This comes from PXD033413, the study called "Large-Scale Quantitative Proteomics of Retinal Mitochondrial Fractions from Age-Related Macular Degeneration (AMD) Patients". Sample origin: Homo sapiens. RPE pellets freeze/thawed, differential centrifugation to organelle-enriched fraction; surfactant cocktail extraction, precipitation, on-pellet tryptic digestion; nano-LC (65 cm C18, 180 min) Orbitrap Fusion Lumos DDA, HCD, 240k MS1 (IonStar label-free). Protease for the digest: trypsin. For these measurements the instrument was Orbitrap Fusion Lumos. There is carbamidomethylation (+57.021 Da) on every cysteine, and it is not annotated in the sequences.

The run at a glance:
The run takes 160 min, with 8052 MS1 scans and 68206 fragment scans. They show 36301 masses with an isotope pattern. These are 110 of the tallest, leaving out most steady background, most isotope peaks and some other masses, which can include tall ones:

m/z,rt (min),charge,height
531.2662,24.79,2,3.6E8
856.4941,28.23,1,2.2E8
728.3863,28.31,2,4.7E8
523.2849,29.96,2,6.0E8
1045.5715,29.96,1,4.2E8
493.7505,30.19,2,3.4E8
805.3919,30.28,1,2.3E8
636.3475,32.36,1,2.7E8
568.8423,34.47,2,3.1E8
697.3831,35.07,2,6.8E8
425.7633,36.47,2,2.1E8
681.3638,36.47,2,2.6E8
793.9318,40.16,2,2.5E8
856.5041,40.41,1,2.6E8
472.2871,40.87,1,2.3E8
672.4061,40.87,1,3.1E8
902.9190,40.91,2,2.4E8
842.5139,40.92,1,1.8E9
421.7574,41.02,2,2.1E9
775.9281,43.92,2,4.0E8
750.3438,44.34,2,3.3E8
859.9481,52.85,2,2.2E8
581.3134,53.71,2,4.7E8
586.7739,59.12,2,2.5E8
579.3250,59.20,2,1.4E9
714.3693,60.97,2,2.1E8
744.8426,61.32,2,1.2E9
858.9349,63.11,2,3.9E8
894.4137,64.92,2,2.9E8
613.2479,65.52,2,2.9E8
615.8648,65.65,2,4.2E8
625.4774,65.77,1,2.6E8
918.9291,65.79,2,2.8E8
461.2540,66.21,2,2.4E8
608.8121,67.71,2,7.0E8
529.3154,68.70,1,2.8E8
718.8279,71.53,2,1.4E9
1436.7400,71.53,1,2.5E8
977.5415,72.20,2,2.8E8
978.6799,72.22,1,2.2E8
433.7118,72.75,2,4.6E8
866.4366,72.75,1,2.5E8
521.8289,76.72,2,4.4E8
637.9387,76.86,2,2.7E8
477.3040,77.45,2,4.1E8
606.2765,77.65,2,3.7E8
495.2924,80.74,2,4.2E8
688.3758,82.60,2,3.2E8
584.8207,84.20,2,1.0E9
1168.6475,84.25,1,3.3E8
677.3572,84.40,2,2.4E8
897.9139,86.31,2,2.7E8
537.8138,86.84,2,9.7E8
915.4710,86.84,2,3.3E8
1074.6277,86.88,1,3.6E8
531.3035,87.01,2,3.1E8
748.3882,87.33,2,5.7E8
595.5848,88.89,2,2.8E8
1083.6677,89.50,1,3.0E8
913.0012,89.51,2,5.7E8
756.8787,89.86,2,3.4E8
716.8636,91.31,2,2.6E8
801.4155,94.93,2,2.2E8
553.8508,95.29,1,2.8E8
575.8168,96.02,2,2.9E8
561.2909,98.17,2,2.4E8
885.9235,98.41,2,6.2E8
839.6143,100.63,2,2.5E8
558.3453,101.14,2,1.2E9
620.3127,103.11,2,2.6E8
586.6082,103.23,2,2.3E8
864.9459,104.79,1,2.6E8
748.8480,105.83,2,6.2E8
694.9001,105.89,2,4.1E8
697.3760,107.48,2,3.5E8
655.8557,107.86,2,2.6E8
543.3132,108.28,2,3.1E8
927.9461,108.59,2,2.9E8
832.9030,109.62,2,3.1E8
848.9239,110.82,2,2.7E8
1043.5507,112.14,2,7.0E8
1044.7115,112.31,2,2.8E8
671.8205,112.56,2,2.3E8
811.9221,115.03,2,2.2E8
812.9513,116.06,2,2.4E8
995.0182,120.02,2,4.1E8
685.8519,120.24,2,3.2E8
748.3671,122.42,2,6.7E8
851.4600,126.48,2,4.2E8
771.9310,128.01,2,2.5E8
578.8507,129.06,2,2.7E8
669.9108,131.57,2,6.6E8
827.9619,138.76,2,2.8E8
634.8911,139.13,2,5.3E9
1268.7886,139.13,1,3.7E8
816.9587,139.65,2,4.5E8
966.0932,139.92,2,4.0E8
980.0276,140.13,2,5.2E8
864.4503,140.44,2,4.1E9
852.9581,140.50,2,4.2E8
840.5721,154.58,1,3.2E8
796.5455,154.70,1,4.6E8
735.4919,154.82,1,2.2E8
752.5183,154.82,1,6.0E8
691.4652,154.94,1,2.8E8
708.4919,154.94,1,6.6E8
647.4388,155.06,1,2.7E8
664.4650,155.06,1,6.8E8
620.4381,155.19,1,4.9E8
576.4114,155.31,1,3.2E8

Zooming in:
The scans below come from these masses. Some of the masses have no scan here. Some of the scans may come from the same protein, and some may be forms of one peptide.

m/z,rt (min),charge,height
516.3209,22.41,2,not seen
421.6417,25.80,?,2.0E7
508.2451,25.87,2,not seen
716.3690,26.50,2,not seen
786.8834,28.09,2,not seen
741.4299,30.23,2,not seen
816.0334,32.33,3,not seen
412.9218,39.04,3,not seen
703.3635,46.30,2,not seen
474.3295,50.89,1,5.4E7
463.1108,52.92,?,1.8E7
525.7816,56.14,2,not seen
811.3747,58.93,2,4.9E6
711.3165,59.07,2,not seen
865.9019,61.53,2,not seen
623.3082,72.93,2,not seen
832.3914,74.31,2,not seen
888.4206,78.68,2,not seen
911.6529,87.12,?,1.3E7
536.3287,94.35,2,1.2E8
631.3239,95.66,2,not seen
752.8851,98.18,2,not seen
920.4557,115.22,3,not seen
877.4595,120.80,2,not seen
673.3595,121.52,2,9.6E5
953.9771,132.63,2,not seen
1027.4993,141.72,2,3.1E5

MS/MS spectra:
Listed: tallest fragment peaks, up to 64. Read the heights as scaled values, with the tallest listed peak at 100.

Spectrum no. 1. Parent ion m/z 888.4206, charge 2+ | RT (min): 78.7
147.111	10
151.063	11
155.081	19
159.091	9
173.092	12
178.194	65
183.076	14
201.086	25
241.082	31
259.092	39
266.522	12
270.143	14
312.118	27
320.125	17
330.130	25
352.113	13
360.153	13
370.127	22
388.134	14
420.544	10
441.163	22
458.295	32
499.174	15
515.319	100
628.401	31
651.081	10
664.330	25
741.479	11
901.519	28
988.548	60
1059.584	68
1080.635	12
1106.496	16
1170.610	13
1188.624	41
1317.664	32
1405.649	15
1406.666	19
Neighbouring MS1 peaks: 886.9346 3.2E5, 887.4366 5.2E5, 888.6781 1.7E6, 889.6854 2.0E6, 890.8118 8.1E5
Peptide matches:
  EAEEEEASCLLGPTLK (99%)
From: Taperin (TPRN, Q4KMQ1)
Peak annotations:
147.11 y1
458.30 y4
515.32 y5
628.40 y6
741.48 y7
901.52 y8
988.55 y9
1059.58 y10
1188.62 y11
1317.66 y12
201.09 b2
330.13 b3
1170.61 y11-H2O
183.08 b2-H2O
312.12 b3-H2O
441.16 b4-H2O
173.09 a2
155.08 internal GP
241.08 internal EE-H2O
259.09 internal EE
370.13 internal EEE-H2O
388.13 internal EEE

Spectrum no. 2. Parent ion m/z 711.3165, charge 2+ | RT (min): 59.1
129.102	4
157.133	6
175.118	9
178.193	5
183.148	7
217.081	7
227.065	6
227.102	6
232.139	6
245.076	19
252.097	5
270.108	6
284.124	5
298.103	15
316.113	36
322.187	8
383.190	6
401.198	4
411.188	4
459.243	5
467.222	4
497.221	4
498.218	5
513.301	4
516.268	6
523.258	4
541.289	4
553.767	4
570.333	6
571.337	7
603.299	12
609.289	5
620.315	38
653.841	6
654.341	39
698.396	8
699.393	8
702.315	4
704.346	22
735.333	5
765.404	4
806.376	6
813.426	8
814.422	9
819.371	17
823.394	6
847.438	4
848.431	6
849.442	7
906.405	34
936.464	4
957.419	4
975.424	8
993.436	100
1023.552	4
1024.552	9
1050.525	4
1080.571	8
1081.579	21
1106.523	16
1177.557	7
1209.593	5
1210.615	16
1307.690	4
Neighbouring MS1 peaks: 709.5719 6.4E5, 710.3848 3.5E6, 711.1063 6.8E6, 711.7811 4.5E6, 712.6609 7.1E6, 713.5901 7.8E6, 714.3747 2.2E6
Peptide matches:
  EDALSSDTSGHFR (99%)
From: Annexin A6 (ANXA6, P08133)
Peak annotations:
175.12 y1
322.19 y2
459.24 y3
516.27 y4
603.30 y5
704.35 y6
819.37 y7
906.41 y8
993.44 y9
497.22 y9²⁺
1106.52 y10
553.77 y10²⁺
1177.56 y11
245.08 b2
316.11 b3
975.42 y9-H2O
227.07 b2-H2O
298.10 b3-H2O
411.19 b4-H2O
498.22 b5-H2O
217.08 a2
702.32 parent-H2O²⁺

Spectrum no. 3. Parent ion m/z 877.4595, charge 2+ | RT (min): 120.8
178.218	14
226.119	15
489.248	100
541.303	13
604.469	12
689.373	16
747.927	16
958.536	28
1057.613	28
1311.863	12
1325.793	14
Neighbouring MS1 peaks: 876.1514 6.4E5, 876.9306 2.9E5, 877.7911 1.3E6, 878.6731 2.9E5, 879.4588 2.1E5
Peptide matches:
  SGDPGPSVVGLVSIPGMGK (90%)
From: Adhesion G protein-coupled receptor E2 (ADGRE2, Q9UHX3)
Peak annotations:
489.25 y5
689.37 y7
958.54 y10
1057.61 y11
747.93 y16²⁺

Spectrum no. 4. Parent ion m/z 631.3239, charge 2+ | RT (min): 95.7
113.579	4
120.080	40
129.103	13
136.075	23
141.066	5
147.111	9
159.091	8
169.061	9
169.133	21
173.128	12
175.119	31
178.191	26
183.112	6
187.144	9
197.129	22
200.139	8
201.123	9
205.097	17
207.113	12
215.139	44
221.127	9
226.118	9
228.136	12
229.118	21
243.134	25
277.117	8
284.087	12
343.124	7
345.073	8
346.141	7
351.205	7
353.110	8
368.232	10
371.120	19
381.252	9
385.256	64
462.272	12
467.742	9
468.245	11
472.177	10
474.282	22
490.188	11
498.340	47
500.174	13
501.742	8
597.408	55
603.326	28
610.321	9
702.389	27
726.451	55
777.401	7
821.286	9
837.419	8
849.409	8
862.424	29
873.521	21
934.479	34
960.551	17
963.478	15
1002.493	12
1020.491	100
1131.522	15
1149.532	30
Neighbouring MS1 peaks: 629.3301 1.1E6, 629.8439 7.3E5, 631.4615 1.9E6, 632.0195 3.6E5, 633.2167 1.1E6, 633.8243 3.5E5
Peptide matches:
  EGDSFEVLPLR (99%)
From: Opticin (OPTC, Q9UBM4)
Peak annotations:
175.12 y1
385.26 y3
498.34 y4
597.41 y5
726.45 y6
873.52 y7
960.55 y8
368.23 y3-NH3
169.06 b2-H2O
284.09 b3-H2O
371.12 b4-H2O
120.08 immonium F

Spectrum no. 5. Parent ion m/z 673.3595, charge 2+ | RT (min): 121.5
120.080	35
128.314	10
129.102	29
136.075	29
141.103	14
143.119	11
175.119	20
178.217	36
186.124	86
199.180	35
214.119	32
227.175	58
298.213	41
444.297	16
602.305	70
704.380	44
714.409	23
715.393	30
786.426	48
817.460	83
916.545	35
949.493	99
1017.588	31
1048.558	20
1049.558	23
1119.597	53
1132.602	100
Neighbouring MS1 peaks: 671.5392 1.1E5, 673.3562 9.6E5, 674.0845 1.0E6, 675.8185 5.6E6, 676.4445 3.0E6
Peptide matches:
  NVDTVLMELGVR (99%)
From: Exocyst complex component 5 (EXOC5, O00471)
Peak annotations:
175.12 y1
444.30 y4
704.38 y6
817.46 y7
916.55 y8
1017.59 y9
1132.60 y10
214.12 b2
186.12 a2
Further peaks fit a co-eluting peptide: LLAVYALPSWGR (2+), giving b2 227.18, b3 298.21, y5 602.31, y6 715.39, y7 786.43, y8 949.49, y9 1048.56, y10 1119.60

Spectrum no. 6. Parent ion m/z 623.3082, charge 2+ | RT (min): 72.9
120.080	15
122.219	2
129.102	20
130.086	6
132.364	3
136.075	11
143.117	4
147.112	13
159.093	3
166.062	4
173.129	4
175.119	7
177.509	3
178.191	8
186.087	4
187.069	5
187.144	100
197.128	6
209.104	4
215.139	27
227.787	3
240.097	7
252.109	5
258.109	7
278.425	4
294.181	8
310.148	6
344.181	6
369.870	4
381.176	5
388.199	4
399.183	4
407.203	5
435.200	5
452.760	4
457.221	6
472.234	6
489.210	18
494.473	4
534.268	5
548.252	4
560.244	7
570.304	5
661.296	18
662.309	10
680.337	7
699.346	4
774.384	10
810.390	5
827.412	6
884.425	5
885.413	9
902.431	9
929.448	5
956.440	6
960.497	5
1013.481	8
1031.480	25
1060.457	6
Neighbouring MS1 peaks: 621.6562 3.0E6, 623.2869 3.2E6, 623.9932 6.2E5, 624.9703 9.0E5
Peptide matches:
  TLEQITAHFEG (99%)
From: Solute carrier family 2, facilitated glucose transporter member 8 (SLC2A8, Q9NY64)
Peak annotations:
489.21 y4
560.24 y5
661.30 y6
774.38 y7
902.43 y8
1031.48 y9
215.14 b2
344.18 b3
472.23 b4
187.07 y2-H2O
884.43 y8-H2O
885.41 y8-NH3
1013.48 y9-H2O
197.13 b2-H2O
187.14 a2
209.10 internal AH
240.10 internal EQ-H2O
258.11 internal EQ
310.15 internal TAH
457.22 internal TAHF
120.08 immonium F

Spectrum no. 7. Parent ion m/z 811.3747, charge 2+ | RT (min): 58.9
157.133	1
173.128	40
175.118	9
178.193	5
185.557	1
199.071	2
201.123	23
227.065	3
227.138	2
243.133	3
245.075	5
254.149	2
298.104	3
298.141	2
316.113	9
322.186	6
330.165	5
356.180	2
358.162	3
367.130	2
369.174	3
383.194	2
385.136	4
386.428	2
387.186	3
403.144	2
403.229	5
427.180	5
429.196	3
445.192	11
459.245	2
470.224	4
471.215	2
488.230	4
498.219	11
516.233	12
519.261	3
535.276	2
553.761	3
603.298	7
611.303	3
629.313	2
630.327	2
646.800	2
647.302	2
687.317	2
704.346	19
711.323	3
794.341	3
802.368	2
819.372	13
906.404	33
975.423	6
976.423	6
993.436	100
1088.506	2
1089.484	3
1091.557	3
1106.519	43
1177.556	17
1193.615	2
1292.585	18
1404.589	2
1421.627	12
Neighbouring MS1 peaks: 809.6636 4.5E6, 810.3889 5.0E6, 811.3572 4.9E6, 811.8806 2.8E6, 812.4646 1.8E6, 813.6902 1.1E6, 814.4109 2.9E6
Compared with scan 2, this peptide measures about 200.12 Da heavier. Recurring here: that scan's y5, y6, y7, y8, y9, y10, y10²⁺ and y11. Shifted by that mass: scan 2's b2 to 445.19 (b4 here), b3 to 516.23 (b5 here).
Peptide matches:
  SLEDALSSDTSGHFR (99%)
From: Annexin A6 (ANXA6, P08133)
Peak annotations:
175.12 y1
322.19 y2
459.25 y3
603.30 y5
704.35 y6
819.37 y7
906.40 y8
993.44 y9
1106.52 y10
553.76 y10²⁺
1177.56 y11
1292.59 y12
646.80 y12²⁺
1421.63 y13
711.32 y13²⁺
201.12 b2
330.17 b3
445.19 b4
516.23 b5
629.31 b6
687.32 y6-NH3
975.42 y9-H2O
1088.51 y10-H2O
1089.48 y10-NH3
1404.59 y13-NH3
427.18 b4-H2O
498.22 b5-H2O
611.30 b6-H2O
173.13 a2
488.23 a5
802.37 parent-H2O²⁺
227.07 internal ED-H2O
243.13 internal LE
245.08 internal ED
298.10 internal EDA-H2O
316.11 internal EDA
358.16 internal LED
387.19 internal DALS
429.20 internal LEDA
647.30 y12²⁺ M+1
976.42 y9-H2O M+1

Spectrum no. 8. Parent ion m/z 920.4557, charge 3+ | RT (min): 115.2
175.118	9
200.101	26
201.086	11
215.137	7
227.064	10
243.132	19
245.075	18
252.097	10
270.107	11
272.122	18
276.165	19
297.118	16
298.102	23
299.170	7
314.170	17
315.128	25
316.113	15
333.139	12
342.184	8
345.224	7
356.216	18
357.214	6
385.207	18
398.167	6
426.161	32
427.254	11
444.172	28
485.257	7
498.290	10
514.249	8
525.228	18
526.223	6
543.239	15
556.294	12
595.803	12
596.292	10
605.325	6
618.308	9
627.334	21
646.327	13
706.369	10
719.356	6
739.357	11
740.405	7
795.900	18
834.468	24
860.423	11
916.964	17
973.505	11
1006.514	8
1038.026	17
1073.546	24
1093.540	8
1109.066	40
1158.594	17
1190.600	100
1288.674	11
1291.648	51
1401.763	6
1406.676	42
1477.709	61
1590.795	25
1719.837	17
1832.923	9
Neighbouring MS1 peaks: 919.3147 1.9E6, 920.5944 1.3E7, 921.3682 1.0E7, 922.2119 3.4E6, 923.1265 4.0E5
Peptide matches:
  EDAQVAAEILEIADTPSGDKTSLETR (99%)
From: Annexin A6 (ANXA6, P08133)
Peak annotations:
175.12 y1
276.17 y2
605.33 y5
706.37 y6
834.47 y7
1006.51 y9
1093.54 y10
1190.60 y11
595.80 y11²⁺
1291.65 y12
646.33 y12²⁺
1406.68 y13
1477.71 y14
739.36 y14²⁺
1590.80 y15
795.90 y15²⁺
1719.84 y16
860.42 y16²⁺
1832.92 y17
916.96 y17²⁺
973.51 y18²⁺
1038.03 y19²⁺
1073.55 y20²⁺
1109.07 y21²⁺
1158.59 y22²⁺
245.08 b2
316.11 b3
444.17 b4
543.24 b5
227.06 b2-H2O
298.10 b3-H2O
426.16 b4-H2O
525.23 b5-H2O
200.10 internal AQ
201.09 internal AE
215.14 internal EI-CO
243.13 internal EI
272.12 internal AAE
299.17 internal AQV
314.17 internal AEI
315.13 internal DAQ
356.22 internal EIL
385.21 internal AAEI
427.25 internal AEIL
485.26 internal EILE

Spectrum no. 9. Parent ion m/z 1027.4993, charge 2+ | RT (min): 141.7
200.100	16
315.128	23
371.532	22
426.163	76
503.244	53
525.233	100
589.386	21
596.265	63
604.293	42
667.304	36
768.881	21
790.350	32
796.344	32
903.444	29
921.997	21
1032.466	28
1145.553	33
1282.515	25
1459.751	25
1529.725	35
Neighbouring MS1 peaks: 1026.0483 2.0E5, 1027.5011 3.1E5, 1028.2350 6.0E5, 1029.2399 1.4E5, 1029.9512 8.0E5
Peptide matches:
  (-18.01)-EDAQVAAEILEIADTPSGDK (75%)
  other (25%)
From: Annexin A6 (ANXA6, P08133), if the peptide is right
Peak annotations:
503.24 y5
604.29 y6
790.35 y8
903.44 y9
1032.47 y10
1145.55 y11
426.16 b4
525.23 b5
596.27 b6
667.30 b7
796.34 b8
200.10 internal AQ
315.13 internal DAQ

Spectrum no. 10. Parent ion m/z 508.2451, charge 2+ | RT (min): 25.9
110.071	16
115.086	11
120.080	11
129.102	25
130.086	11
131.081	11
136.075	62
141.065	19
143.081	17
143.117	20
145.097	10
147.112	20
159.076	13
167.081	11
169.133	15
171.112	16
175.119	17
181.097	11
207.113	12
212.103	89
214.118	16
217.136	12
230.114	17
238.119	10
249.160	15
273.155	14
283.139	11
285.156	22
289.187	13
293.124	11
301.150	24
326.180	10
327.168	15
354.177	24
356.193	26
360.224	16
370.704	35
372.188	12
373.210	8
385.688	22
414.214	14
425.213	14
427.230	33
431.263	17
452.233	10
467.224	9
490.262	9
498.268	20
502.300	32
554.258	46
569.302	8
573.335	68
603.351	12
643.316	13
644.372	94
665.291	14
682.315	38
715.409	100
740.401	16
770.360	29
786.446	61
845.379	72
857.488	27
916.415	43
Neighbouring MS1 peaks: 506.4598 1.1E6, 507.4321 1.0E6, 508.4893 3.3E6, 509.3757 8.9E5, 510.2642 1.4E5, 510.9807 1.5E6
Peptide matches:
  VAYQSYER (99%)
From: Transmembrane and coiled-coil domains protein 2 (TMCC2, O75069)
Peak annotations:
175.12 y1
467.22 y3
554.26 y4
682.32 y5
845.38 y6
916.42 y7
171.11 b2
665.29 y5-NH3
143.12 a2
136.08 immonium Y
Further peaks fit a co-eluting peptide: GTAAAAAAAAAAK (2+), giving y1 147.11, b2 159.08, b3 230.11, y3 289.19, b4 301.15, y4 360.22, b5 372.19, y5 431.26, y6 502.30, y7 573.34, y8 644.37, y9 715.41, y10 786.45, y11 857.49

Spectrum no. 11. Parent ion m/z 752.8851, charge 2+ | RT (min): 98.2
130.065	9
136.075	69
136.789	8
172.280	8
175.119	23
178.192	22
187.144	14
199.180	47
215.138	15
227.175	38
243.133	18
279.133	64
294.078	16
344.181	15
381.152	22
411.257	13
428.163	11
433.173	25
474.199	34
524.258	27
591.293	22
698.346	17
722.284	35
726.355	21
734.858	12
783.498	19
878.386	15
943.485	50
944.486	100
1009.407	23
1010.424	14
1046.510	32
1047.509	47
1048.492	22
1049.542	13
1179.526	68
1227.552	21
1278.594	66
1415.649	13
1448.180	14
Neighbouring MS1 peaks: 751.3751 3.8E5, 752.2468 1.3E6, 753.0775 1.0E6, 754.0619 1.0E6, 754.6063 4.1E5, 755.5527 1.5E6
Peptide matches:
  LIVGLMRPPAYCD (99%)
From: Annexin A6 (ANXA6, P08133)
Peak annotations:
294.08 y2
722.28 y6
878.39 y7
1009.41 y8
1179.53 y10
1278.59 y11
227.18 b2
783.50 b7
199.18 a2
136.08 immonium Y

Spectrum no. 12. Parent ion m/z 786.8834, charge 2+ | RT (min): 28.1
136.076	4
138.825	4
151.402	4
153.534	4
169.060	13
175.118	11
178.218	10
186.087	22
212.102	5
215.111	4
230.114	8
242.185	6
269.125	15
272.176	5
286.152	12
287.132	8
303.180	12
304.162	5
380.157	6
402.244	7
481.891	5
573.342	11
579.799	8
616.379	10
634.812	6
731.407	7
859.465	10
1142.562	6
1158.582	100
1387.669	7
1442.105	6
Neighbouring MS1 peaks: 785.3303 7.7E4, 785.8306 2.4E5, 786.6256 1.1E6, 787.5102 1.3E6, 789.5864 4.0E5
Peptide matches:
  GQTQPSDQDTLVQR (99%)
From: PDZ and LIM domain protein 5 (PDLIM5, Q96HC4)
Peak annotations:
175.12 y1
303.18 y2
402.24 y3
616.38 y5
731.41 y6
859.47 y7
1158.58 y10
579.80 y10²⁺
1387.67 y12
186.09 b2
287.13 b3
286.15 y2-NH3
634.81 y11-H2O²⁺
169.06 b2-NH3
269.13 b3-H2O
212.10 internal QT-H2O
230.11 internal QT

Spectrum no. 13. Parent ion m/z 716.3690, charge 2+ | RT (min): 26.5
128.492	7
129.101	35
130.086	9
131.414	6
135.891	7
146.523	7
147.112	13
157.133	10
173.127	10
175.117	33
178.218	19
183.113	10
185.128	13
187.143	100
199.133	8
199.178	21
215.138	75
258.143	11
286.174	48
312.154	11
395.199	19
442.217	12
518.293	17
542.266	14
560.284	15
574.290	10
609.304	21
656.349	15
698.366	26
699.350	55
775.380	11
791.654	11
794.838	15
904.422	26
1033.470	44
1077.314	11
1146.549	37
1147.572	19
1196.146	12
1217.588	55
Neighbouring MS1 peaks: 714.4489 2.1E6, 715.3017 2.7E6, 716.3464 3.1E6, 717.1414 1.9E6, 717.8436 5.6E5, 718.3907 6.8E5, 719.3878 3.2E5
Peptide matches:
  TLALEEEQKQDK (99%)
From: Protein-cysteine N-palmitoyltransferase HHAT-like protein (HHATL, Q9HCP6)
Peak annotations:
147.11 y1
518.29 y4
775.38 y6
904.42 y7
1033.47 y8
1146.55 y9
1217.59 y10
609.30 y10²⁺
215.14 b2
286.17 b3
129.10 y1-H2O
130.09 y1-NH3
187.14 a2
157.13 internal LA-CO
185.13 internal LA

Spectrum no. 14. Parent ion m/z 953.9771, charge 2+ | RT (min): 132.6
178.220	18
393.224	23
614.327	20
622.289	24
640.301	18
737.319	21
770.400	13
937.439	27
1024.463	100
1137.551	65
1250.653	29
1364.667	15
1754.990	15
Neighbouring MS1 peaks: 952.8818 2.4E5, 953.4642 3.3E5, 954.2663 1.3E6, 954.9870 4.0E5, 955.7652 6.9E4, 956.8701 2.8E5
Peptide matches:
  IDLSNNLISSIDNDAFR (99%)
From: Opticin (OPTC, Q9UBM4)
Peak annotations:
393.22 y3
622.29 y5
737.32 y6
937.44 y8
1024.46 y9
1137.55 y10
1250.65 y11
1364.67 y12
770.40 b7
640.30 b6-NH3

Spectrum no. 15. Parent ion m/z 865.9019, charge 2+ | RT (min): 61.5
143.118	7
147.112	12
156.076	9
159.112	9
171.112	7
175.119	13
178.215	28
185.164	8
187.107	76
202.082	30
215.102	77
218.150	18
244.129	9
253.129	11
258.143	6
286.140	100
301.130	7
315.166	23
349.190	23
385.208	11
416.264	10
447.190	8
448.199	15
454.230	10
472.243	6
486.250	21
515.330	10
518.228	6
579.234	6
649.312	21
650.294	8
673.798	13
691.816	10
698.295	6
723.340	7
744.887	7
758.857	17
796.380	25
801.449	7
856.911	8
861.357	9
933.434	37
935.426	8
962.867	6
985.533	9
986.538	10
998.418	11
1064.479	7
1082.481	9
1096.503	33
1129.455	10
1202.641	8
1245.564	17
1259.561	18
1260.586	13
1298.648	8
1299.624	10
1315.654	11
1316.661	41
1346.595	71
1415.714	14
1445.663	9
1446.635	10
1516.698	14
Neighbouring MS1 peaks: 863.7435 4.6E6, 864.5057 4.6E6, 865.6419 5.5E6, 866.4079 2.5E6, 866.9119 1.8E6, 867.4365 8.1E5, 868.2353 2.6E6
Peptide matches:
  DVAVSYYHFYHMAK (99%)
From: Sulfotransferase 1A1 (SULT1A1, P50225) (or a close relative)
Peak annotations:
147.11 y1
218.15 y2
349.19 y3
486.25 y4
649.31 y5
796.38 y6
933.43 y7
1096.50 y8
1259.56 y9
1346.60 y10
673.80 y10²⁺
1445.66 y11
723.34 y11²⁺
1516.70 y12
758.86 y12²⁺
215.10 b2
286.14 b3
385.21 b4
472.24 b5
935.43 b8
1082.48 b9
1245.56 b10
691.82 b11²⁺
454.23 b5-H2O
1064.48 b9-H2O
187.11 a2
258.14 a3
143.12 internal VA-CO
171.11 internal VA
301.13 internal YH
448.20 internal YHF
579.23 internal FYHM

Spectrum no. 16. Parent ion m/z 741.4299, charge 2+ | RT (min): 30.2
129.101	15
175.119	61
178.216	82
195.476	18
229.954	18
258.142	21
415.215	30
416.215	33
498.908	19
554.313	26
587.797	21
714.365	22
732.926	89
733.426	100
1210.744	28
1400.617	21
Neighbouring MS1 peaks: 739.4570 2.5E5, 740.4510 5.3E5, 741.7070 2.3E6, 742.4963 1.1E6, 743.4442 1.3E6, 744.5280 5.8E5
Peptide matches: unassigned

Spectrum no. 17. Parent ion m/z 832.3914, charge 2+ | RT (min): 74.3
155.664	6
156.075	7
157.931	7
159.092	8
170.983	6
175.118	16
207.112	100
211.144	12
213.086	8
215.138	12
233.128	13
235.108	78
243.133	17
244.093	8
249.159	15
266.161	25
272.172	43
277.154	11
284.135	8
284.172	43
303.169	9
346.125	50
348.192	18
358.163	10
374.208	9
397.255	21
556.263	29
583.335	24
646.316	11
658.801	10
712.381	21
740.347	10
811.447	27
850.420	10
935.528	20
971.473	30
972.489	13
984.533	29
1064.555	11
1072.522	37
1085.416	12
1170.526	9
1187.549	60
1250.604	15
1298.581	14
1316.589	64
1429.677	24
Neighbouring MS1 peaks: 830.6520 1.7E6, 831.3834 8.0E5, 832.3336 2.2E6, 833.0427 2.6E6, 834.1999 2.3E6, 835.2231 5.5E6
Peptide matches:
  AYLEDTCVEWLHK (99%)
From: HLA class I histocompatibility antigen, alpha chain E (HLA-E, P13747)
Peak annotations:
284.17 y2
397.26 y3
583.34 y4
712.38 y5
811.45 y6
971.47 y7
1072.52 y8
1187.55 y9
1316.59 y10
658.80 y10²⁺
1429.68 y11
235.11 b2
348.19 b3
266.16 y2-H2O
1170.53 y9-NH3
1298.58 y10-H2O
207.11 a2
215.14 internal LE-CO
243.13 internal LE
249.16 internal YL-CO
277.15 internal YL
346.13 internal EDT
358.16 internal LED
159.09 immonium W

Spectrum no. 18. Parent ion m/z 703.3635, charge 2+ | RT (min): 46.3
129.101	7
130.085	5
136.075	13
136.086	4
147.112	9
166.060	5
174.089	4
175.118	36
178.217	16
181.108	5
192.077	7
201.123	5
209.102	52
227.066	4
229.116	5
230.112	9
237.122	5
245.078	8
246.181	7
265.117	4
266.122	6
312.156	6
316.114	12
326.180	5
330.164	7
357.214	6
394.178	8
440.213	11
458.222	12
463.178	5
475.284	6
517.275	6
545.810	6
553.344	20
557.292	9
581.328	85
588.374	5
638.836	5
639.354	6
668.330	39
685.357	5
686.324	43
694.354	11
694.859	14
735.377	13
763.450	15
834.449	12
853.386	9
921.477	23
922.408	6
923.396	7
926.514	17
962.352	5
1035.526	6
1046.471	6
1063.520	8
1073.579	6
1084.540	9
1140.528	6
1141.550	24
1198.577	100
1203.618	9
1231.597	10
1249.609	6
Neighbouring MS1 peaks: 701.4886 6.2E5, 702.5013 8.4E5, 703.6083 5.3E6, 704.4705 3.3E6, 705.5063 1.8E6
Peptide matches:
  EDAFYARPLPAR (99%)
From: Membrane-bound acylglycerophosphatidylinositol O-acyltransferase MBOAT7 (MBOAT7, Q96N66)
Peak annotations:
175.12 y1
553.34 y5
545.81 y9²⁺
581.33 y10²⁺
638.84 y11²⁺
245.08 b2
316.11 b3
463.18 b4
853.39 b7
1063.52 b9
1231.60 b11
326.18 y3-NH3
763.45 y7-NH3
926.51 y8-NH3
1073.58 y9-NH3
227.07 b2-H2O
1035.53 a9
1203.62 a11
694.35 parent-H2O²⁺
694.86 parent-NH3²⁺
136.08 immonium Y

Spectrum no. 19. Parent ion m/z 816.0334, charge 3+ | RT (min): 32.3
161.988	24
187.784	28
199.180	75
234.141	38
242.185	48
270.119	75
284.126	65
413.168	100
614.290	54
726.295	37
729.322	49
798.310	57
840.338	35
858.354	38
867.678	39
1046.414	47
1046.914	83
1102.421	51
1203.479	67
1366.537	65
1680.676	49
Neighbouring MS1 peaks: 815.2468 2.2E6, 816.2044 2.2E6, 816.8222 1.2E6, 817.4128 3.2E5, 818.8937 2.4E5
Peptide matches:
  LLKPGEEPSEYTDEEDTKDHN (90%)
From: Membrane-associated progesterone receptor component 2 (PGRMC2, O15173)
Peak annotations:
270.12 y2
614.29 y5
729.32 y6
858.35 y7
1102.42 y9
1203.48 y10
1366.54 y11
840.34 y14²⁺
1046.41 y18²⁺
199.18 a2
242.19 internal LK
284.13 internal PGE
413.17 internal PGEE
1046.91 y18²⁺ M+1

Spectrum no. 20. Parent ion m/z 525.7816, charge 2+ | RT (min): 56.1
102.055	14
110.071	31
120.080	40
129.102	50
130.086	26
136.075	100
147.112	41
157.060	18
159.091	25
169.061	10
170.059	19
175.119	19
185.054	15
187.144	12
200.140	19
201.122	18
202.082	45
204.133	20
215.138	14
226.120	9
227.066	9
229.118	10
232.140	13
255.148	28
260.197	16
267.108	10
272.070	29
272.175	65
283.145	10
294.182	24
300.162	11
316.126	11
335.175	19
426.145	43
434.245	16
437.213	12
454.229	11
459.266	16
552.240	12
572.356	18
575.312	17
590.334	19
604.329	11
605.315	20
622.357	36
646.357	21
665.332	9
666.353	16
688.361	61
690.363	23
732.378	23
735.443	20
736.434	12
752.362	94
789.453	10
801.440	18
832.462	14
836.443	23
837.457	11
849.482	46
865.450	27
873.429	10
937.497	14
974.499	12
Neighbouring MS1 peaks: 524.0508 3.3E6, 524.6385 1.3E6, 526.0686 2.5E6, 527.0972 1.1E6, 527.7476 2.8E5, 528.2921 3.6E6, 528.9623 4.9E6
Peptide matches:
  SNNINTLFK (99%)
From: BBSome complex member BBS2 (BBS2, Q9BXC9)
Peak annotations:
147.11 y1
294.18 y2
622.36 y5
735.44 y6
849.48 y7
202.08 b2
316.13 b3
129.10 y1-H2O
130.09 y1-NH3
832.46 y7-NH3
185.05 b2-NH3
120.08 immonium F

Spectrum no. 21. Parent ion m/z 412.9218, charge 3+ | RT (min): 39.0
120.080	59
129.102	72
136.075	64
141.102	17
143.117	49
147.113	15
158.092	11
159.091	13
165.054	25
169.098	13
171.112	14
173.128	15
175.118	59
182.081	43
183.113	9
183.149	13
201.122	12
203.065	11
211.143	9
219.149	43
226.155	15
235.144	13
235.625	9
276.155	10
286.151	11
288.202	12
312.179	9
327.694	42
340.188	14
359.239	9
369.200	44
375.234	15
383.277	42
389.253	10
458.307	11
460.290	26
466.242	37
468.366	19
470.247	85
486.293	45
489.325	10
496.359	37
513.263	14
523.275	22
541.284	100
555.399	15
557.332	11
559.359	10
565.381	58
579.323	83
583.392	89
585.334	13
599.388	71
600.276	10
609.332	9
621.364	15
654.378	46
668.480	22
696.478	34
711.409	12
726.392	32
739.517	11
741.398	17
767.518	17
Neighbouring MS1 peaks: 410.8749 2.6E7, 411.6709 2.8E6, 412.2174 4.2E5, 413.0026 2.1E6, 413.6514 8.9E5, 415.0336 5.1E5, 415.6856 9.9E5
Peptide matches:
  RILISLATGHR (99%)
From: Annexin A6 (ANXA6, P08133)
Peak annotations:
175.12 y1
312.18 y2
369.20 y3
470.25 y4
235.63 y4²⁺
541.28 y5
741.40 y7
383.28 b3
496.36 b4
583.39 b5
696.48 b6
767.52 b7
158.09 y1-NH3
523.28 y5-H2O
565.38 b5-H2O
468.37 a4
555.40 a5
668.48 a6
739.52 a7

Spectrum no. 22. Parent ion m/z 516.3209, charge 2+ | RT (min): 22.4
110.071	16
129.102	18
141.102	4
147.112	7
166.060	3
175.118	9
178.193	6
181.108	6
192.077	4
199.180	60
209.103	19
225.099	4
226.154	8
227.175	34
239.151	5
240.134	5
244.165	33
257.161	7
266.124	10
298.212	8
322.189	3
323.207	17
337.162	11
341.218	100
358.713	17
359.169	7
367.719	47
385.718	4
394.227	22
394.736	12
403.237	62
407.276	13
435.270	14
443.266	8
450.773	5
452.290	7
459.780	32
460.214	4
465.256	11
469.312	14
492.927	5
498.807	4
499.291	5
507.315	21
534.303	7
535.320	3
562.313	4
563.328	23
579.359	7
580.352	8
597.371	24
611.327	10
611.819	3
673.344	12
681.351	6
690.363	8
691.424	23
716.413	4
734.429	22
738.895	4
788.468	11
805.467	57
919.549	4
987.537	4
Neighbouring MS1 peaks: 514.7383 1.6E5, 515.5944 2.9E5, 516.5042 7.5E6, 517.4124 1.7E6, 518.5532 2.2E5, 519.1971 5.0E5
Peptide matches:
  LLAHQKPPK (99%)
From: ATP-dependent 6-phosphofructokinase, liver type (PFKL, P17858)
Peak annotations:
147.11 y1
244.17 y2
341.22 y3
469.31 y4
597.37 y5
734.43 y6
367.72 y6²⁺
805.47 y7
403.24 y7²⁺
459.78 y8²⁺
227.18 b2
298.21 b3
435.27 b4
563.33 b5
691.42 b6
443.27 b8²⁺
129.10 y1-H2O
226.15 y2-H2O
323.21 y3-H2O
452.29 y4-NH3
199.18 a2
407.28 a4
507.32 parent-H2O²⁺
181.11 internal AH-CO
209.10 internal AH
257.16 internal QK
266.12 internal HQ
322.19 internal LAH
337.16 internal AHQ
465.26 internal AHQK
110.07 immonium H

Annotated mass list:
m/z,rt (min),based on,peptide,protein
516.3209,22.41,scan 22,LLAHQKPPK,PFKL
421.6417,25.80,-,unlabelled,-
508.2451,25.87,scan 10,VAYQSYER,TMCC2
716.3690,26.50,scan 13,TLALEEEQKQDK,HHATL
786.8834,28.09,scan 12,GQTQPSDQDTLVQR,PDLIM5
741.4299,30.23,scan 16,unlabelled,-
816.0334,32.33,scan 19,LLKPGEEPSEYTDEEDTKDHN,PGRMC2
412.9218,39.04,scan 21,RILISLATGHR,ANXA6
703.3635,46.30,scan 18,EDAFYARPLPAR,MBOAT7
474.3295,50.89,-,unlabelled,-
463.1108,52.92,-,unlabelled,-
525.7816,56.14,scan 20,SNNINTLFK,BBS2
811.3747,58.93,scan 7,SLEDALSSDTSGHFR,ANXA6
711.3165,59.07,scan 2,EDALSSDTSGHFR,ANXA6
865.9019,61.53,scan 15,DVAVSYYHFYHMAK,SULT1A1 (or a close relative)
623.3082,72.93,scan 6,TLEQITAHFEG,SLC2A8
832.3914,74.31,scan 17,AYLEDTCVEWLHK,HLA-E
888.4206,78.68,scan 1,EAEEEEASCLLGPTLK,TPRN
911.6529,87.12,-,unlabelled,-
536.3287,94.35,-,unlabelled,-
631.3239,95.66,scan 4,EGDSFEVLPLR,OPTC
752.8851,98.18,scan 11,LIVGLMRPPAYCD,ANXA6
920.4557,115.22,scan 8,EDAQVAAEILEIADTPSGDKTSLETR,ANXA6
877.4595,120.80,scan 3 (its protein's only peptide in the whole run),SGDPGPSVVGLVSIPGMGK,ADGRE2 (rests on one peptide)
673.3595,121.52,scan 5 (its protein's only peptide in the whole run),NVDTVLMELGVR,EXOC5 (rests on one peptide)
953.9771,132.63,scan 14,IDLSNNLISSIDNDAFR,OPTC
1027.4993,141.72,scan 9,(-18.01)-EDAQVAAEILEIADTPSGDK (uncertain),"ANXA6, if the peptide is right"

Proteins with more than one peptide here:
- Scans 2, 7, 8, 11 and 21: 5 peptides of Annexin A6 (ANXA6, P08133). These scans cover residues 85-97, 484-509 and 521-546 of its 673 residues. Scan 9 may belong here too.
- Scans 4 and 14: 2 peptides of Opticin (OPTC, Q9UBM4). These scans cover residues 37-47 and 182-198 of its 332 residues.